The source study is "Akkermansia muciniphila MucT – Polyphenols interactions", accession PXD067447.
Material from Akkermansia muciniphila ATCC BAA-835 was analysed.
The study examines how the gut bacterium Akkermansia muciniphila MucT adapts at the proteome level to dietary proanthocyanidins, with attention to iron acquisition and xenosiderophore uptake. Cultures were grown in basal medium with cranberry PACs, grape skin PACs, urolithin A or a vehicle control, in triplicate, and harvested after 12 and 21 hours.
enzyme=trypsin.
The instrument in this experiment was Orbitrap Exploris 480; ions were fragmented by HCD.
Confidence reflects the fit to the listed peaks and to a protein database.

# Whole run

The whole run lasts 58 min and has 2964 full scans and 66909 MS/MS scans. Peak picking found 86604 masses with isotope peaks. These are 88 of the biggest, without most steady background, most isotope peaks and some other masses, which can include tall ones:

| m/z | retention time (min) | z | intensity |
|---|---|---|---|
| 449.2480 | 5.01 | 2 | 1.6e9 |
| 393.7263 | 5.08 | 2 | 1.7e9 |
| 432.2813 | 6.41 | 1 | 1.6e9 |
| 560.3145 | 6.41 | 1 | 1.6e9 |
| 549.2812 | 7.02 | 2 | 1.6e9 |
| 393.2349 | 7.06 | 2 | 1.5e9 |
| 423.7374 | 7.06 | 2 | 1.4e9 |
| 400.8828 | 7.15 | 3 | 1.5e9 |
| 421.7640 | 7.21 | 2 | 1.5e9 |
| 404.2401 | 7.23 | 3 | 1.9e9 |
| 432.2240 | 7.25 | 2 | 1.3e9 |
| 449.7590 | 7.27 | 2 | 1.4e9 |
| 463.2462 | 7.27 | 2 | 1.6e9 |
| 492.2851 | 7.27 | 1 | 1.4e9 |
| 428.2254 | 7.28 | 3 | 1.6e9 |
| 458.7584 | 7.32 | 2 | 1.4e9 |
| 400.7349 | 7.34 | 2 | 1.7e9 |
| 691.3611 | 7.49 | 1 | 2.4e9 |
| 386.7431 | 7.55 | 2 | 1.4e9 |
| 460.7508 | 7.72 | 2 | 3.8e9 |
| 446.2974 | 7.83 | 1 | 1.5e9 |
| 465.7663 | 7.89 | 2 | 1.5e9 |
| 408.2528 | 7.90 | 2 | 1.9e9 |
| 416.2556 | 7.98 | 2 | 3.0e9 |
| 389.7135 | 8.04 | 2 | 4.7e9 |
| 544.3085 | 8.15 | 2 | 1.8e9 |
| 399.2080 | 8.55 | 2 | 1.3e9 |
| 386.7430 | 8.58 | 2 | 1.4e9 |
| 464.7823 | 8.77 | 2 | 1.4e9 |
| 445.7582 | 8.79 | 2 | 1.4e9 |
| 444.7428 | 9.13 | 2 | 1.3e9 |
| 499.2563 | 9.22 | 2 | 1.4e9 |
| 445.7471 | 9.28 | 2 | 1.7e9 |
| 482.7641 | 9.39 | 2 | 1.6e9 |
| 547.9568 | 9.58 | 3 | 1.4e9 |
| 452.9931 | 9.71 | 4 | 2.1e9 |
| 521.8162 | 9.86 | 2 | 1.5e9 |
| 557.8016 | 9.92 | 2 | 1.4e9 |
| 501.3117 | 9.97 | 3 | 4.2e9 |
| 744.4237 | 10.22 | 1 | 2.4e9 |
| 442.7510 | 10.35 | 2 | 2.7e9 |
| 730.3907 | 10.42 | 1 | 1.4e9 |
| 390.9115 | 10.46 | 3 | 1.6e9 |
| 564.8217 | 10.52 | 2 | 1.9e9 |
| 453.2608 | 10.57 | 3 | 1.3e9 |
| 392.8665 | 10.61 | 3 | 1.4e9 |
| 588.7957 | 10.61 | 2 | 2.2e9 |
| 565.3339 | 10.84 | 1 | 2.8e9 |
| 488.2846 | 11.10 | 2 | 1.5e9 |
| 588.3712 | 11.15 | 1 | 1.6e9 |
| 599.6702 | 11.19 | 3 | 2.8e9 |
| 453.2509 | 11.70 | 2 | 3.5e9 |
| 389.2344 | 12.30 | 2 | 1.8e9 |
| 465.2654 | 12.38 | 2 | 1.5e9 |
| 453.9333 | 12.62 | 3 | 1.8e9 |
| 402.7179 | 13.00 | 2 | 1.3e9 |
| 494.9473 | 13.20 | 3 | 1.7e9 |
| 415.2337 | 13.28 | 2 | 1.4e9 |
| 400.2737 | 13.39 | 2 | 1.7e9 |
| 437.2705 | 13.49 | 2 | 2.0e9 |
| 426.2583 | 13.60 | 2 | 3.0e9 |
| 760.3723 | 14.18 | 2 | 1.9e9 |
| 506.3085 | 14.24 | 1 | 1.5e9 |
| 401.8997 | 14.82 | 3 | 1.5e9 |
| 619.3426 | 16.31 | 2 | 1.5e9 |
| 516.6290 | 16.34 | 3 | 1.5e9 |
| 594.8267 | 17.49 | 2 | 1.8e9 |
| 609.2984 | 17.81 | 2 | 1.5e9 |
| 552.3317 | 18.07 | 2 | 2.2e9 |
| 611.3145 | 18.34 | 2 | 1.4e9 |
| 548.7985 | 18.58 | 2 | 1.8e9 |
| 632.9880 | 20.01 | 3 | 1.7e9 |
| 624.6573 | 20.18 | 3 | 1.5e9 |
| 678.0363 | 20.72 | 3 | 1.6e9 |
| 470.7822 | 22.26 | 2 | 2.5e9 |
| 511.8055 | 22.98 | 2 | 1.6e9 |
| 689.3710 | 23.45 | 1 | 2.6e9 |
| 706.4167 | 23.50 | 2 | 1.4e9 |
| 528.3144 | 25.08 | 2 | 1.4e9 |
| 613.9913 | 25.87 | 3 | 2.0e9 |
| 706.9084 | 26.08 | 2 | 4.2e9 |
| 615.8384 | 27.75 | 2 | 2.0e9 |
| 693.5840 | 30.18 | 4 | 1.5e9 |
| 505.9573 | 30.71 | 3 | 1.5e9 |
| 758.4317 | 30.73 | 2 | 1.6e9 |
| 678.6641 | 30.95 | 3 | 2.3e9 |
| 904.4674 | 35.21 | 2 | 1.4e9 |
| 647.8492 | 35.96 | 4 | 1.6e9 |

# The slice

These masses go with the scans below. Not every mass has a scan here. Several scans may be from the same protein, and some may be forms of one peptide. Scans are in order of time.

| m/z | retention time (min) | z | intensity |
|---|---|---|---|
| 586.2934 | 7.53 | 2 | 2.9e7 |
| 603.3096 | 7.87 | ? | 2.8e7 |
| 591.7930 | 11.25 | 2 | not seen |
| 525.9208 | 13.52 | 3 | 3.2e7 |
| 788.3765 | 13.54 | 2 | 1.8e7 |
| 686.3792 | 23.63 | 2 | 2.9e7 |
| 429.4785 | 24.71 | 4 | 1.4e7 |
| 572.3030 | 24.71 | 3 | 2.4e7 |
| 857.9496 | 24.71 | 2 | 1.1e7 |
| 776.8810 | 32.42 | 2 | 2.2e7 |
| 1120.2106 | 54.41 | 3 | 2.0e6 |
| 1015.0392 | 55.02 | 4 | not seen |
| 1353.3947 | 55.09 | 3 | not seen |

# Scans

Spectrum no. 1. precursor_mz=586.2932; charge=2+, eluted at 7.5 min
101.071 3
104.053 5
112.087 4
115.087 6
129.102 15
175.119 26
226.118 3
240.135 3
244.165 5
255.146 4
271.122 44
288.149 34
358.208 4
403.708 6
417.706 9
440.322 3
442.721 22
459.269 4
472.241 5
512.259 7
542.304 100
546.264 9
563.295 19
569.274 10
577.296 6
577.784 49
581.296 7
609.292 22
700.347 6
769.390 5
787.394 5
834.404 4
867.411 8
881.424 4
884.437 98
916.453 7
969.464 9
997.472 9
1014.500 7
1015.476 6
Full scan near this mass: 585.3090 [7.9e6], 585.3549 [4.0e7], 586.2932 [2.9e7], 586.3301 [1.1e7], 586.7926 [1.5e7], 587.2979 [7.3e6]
Top candidate: unknown

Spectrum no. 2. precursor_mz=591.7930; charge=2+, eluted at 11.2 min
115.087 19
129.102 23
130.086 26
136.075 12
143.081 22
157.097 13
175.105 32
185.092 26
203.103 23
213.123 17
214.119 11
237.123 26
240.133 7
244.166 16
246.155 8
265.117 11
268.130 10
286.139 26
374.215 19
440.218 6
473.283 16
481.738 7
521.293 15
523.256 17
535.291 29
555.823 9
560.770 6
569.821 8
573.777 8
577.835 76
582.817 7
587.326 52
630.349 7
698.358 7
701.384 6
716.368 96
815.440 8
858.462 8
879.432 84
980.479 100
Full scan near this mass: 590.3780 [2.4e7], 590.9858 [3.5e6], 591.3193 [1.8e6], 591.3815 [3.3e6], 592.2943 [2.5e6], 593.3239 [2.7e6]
Top candidate: TTTYENVQAR
Estimated confidence: very high, 99%
From: Glutamine-dependent NAD(+) synthetase (nadE, B2UPI0)
Marked peaks:
136.075  imm. Y
175.105  a2
185.092  b2-H2O
203.103  b2
214.119  NV internal
237.123  TY-CO internal
246.155  y2
265.117  TY internal
286.139  b3-H2O
374.215  y3
440.218  y7 2+
473.283  y4
481.738  y8-H2O 2+
587.326  y5
698.358  y6-H2O
716.368  y6
879.432  y7
980.479  y8

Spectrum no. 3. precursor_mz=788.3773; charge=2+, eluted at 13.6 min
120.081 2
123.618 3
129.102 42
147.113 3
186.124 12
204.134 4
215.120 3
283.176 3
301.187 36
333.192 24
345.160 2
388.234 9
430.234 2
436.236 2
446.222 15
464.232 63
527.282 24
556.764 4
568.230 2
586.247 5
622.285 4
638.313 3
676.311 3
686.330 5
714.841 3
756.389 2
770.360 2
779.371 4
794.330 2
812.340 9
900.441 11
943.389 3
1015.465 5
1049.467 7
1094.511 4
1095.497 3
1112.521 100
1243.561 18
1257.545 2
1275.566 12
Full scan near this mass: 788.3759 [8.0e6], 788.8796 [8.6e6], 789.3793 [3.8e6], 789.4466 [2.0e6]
Top candidate: FGKMPDGSTQPEPGK
Estimated confidence: very high, 99%
From: Glycoside hydrolase family 2 sugar binding (Amuc_0290, B2UMS6)
Marked peaks:
120.081  imm. F
129.102  y1-H2O
147.113  y1
186.124  y2-H2O
204.134  y2
283.176  y3-H2O
301.187  y3
333.192  b3
436.236  a4
446.222  b4-H2O
464.232  b4
527.282  y5
556.764  y11 2+
586.247  PDGSTQ internal
622.285  y12 2+
638.313  y6-NH3
676.311  b6
686.330  y13 2+
714.841  y14 2+
756.389  y7
779.371  prec-H2O 2+
900.441  y9
1015.465  y10
1049.467  b10
1094.511  y11-H2O
1095.497  y11-NH3
1112.521  y11
1243.561  y12
1257.545  b12-H2O
1275.566  b12

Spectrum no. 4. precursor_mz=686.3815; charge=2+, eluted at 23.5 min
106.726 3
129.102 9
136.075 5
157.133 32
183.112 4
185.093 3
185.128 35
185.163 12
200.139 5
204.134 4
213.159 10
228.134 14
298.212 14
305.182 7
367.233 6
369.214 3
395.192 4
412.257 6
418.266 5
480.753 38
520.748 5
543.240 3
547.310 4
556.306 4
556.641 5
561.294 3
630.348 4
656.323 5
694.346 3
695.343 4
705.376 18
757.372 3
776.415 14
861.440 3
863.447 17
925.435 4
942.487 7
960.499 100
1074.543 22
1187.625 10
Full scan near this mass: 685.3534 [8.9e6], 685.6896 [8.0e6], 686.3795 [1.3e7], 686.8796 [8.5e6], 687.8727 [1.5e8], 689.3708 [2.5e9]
Top candidate: AILNPSAGTELTGK
Estimated confidence: very high, 99%
From: Glutamine-dependent NAD(+) synthetase (nadE, B2UPI0)
Marked peaks:
129.102  y1-H2O
157.133  a2
185.093  PS internal
185.128  b2
200.139  LN-CO internal
204.134  y2
228.134  LN internal
298.212  b3
305.182  y3
412.257  b4
418.266  y4
480.753  y10 2+
543.240  PSAGTE internal
547.310  y5
630.348  y6-H2O
705.376  y7
776.415  y8
863.447  y9
942.487  y10-H2O
960.499  y10
1074.543  y11
1187.625  y12

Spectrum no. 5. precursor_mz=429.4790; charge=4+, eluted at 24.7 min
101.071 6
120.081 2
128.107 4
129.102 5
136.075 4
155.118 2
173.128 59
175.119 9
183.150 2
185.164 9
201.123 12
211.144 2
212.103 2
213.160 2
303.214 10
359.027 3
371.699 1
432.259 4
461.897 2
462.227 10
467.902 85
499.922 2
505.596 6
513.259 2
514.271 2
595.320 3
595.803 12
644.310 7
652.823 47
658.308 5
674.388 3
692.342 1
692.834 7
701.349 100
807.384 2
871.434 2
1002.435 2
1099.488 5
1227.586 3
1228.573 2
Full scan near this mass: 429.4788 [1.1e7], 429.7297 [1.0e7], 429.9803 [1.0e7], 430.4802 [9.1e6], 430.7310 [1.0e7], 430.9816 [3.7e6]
Top candidate: TVLPNYREFYEKR
Estimated confidence: very high, 99%
From: Glutamine-dependent NAD(+) synthetase (nadE, B2UPI0)
Marked peaks:
120.081  imm. F
136.075  imm. Y
173.128  a2
175.119  y1
183.150  LP-CO internal
185.164  VL-CO internal
201.123  b2
211.144  LP internal
212.103  PN internal
213.160  VL internal
303.214  y2
371.699  y5 2+
432.259  y3
467.902  y10 3+
505.596  y11 3+
514.271  y7 2+
595.320  y4
595.803  y8 2+
644.310  y9-NH3 2+
652.823  y9 2+
692.342  y10-H2O 2+
692.834  y10-NH3 2+
701.349  y10 2+
871.434  y6

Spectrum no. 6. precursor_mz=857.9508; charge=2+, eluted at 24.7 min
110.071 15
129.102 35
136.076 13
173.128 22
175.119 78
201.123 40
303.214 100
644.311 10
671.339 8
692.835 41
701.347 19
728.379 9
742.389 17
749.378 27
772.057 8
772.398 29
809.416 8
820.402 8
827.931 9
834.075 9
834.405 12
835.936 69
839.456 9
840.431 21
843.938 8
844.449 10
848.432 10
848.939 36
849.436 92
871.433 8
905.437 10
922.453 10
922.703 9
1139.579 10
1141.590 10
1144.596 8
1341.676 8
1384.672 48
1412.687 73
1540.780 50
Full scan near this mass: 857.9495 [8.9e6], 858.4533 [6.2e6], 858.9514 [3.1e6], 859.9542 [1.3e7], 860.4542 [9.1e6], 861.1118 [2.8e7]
The same neutral mass as scan 5, at another charge and at about the same time. Shared peaks include scan 5's b2, y1, y2, y6 and y10 2+.
Top candidate: TVLPNYREFYEKR
Estimated confidence: very high, 99%
From: Glutamine-dependent NAD(+) synthetase (nadE, B2UPI0)
Marked peaks:
136.076  imm. Y
173.128  a2
175.119  y1
201.123  b2
303.214  y2
644.311  y9-NH3 2+
671.339  b6-NH3
692.835  y10-NH3 2+
701.347  y10 2+
742.389  y5
749.378  y11-NH3 2+
848.939  prec-H2O 2+
849.436  prec-NH3 2+
871.433  y6
1384.672  y10-NH3
1412.687  b11
1540.780  b12

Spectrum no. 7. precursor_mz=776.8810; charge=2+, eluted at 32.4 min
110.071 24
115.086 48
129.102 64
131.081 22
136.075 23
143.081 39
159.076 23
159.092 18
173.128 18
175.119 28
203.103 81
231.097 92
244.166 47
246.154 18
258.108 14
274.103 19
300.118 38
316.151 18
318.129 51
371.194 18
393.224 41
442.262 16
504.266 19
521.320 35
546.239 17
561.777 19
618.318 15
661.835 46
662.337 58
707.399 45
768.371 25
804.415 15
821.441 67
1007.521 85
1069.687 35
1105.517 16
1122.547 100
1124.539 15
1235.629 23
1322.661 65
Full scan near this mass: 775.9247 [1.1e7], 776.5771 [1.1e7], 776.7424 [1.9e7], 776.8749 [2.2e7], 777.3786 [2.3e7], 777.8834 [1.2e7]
Top candidate: TESLDWNWKFAR
Estimated confidence: very high, 99%
From: Glycoside hydrolase family 2 sugar binding (Amuc_0290, B2UMS6)
Marked peaks:
159.092  imm. W
175.119  y1
203.103  a2
231.097  b2
246.154  y2
300.118  b3-H2O
316.151  SLD internal
318.129  b3
393.224  y3
504.266  y7 2+
521.320  y4
546.239  b5
561.777  y8 2+
618.318  y9 2+
661.835  y10 2+
662.337  y10 2+ 13C
707.399  y5
768.371  prec-NH3 2+
804.415  y6-NH3
821.441  y6
1007.521  y7
1105.517  y8-NH3
1122.547  y8
1235.629  y9
1322.661  y10

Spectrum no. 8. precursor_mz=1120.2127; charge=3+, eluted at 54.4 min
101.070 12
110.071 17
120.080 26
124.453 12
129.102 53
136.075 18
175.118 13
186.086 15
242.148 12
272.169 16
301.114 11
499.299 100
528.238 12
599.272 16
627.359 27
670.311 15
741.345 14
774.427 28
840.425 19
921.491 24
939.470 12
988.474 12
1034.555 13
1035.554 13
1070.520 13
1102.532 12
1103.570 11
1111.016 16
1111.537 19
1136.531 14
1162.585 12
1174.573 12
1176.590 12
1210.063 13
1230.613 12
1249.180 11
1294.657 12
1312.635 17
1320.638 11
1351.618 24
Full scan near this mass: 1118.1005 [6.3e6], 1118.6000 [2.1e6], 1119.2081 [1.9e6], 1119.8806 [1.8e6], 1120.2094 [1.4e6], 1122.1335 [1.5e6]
Top candidate: AAEQQAAAVVFPELCITGYSCGDLFFQPNLR
Estimated confidence: high, 90%
From: Glutamine-dependent NAD(+) synthetase (nadE, B2UPI0)
Marked peaks:
101.070  imm. Q
120.080  imm. F
136.075  imm. Y
175.118  y1
242.148  AAV internal
499.299  y4
528.238  b5
599.272  b6
627.359  y5
670.311  b7
741.345  b8
774.427  y6
840.425  b9
921.491  y7
1294.657  b13-H2O
1312.635  b13

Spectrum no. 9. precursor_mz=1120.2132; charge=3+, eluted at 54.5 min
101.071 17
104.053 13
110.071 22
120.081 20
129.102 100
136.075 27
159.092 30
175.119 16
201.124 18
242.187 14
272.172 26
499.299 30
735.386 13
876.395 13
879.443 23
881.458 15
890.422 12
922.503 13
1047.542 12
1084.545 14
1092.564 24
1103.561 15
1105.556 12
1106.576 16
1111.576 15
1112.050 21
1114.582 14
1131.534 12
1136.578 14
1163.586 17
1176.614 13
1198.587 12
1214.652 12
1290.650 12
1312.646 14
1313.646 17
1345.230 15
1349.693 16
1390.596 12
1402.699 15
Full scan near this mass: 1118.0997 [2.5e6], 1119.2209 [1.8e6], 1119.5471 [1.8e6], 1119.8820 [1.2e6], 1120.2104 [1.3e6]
Same precursor as scan 8 and at about the same time. Recurring here: scan 8's b13, y1 and y4.
Top candidate: AAEQQAAAVVFPELCITGYSCGDLFFQPNLR
Estimated confidence: low, 60%
Could also be: another sequence or form, low, 40%
From: Glutamine-dependent NAD(+) synthetase (nadE, B2UPI0), if the peptide is right
Marked peaks:
101.071  imm. Q
120.081  imm. F
136.075  imm. Y
175.119  y1
499.299  y4
1312.646  b13
1313.646  b13 13C

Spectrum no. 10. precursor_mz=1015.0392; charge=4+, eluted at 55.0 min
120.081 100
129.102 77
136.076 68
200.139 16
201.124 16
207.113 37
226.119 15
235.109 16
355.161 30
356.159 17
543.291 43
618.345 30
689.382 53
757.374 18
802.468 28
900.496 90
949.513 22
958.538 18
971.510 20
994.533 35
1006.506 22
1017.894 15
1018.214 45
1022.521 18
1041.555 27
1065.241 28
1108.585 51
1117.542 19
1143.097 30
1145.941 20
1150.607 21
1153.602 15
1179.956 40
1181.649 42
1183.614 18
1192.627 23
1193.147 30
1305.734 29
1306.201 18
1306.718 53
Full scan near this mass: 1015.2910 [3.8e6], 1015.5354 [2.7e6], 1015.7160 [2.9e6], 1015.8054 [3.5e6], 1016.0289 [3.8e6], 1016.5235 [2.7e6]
Top candidate: SLFPAGN(deam)ALHLALPEQVPGAPGLEYAFNPALPFLPSPSR
Estimated confidence: very low, 35%
Could also be: SLFPAGNALHLALPEQVPGAPGLEYAFNPALPFLPSPSR picked at isotope +1, very low, 15%; SLFPAGNALHLALPEQVPGAPGLEYAFN(deam)PALPFLPSPSR, very low, 5%; another sequence or form, low, 45%
From: Glutamine-dependent NAD(+) synthetase (nadE, B2UPI0), if the peptide is right
Marked peaks (first sequence):
120.081  imm. F
136.076  imm. Y
201.124  b2
226.119  PAG internal
355.161  PEQ internal
543.291  y5
900.496  y8
1041.555  b21 2+
1306.718  b13

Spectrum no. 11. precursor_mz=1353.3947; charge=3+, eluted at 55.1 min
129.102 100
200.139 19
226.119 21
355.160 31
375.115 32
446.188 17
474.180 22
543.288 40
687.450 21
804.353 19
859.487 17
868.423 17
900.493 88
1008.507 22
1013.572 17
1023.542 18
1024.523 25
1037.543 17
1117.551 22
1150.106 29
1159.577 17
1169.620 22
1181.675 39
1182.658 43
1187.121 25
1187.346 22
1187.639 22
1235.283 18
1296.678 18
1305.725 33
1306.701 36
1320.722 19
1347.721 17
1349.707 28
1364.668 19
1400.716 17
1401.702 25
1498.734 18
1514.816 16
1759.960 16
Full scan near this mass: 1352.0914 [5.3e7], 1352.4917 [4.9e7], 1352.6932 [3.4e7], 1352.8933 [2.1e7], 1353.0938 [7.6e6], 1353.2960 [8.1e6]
Top candidate: SLFPAGNALHLALPEQVPGAPGLEYAFN(deam)PALPFLPSPSR picked at isotope +1
Estimated confidence: high, 90%
From: Glutamine-dependent NAD(+) synthetase (nadE, B2UPI0)
Marked peaks:
226.119  PAG internal
355.160  PEQ internal
543.288  y5
900.493  y8
1008.507  b10
1013.572  y9
1037.543  y19 2+
1150.106  y22 2+
1181.675  y11
1296.678  y12
1305.725  b13
1514.816  y14

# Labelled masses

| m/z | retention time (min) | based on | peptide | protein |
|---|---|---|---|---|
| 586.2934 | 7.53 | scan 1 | unknown | - |
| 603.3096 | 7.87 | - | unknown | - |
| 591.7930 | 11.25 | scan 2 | TTTYENVQAR | nadE |
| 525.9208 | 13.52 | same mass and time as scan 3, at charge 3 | FGKMPDGSTQPEPGK | Glycoside hydrolase family 2 sugar binding (B2UMS6) |
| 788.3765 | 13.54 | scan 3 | FGKMPDGSTQPEPGK | Glycoside hydrolase family 2 sugar binding (B2UMS6) |
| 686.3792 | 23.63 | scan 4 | AILNPSAGTELTGK | nadE |
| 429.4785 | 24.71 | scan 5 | TVLPNYREFYEKR | nadE |
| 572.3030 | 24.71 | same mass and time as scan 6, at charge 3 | TVLPNYREFYEKR | nadE |
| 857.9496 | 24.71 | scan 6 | TVLPNYREFYEKR | nadE |
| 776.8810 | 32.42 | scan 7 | TESLDWNWKFAR | Glycoside hydrolase family 2 sugar binding (B2UMS6) |
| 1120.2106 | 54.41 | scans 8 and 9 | AAEQQAAAVVFPELCITGYSCGDLFFQPNLR | nadE |
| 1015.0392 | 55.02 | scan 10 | SLFPAGN(deam)ALHLALPEQVPGAPGLEYAFNPALPFLPSPSR (only a guess) | nadE, if the peptide is right |
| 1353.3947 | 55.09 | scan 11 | SLFPAGNALHLALPEQVPGAPGLEYAFN(deam)PALPFLPSPSR picked at isotope +1 | nadE |

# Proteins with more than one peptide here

- Scans 2, 4, 5, 6, 8 and 11: 5 peptides of Glutamine-dependent NAD(+) synthetase (nadE, B2UPI0). These scans cover residues 33-63, 115-127, 191-204, 289-327 and 439-448 of its 644 residues. Scans 9 and 10 may belong here too.
- Scans 3 and 7: 2 peptides of Glycoside hydrolase family 2 sugar binding (Amuc_0290, B2UMS6). These scans cover residues 30-56 of its 986 residues.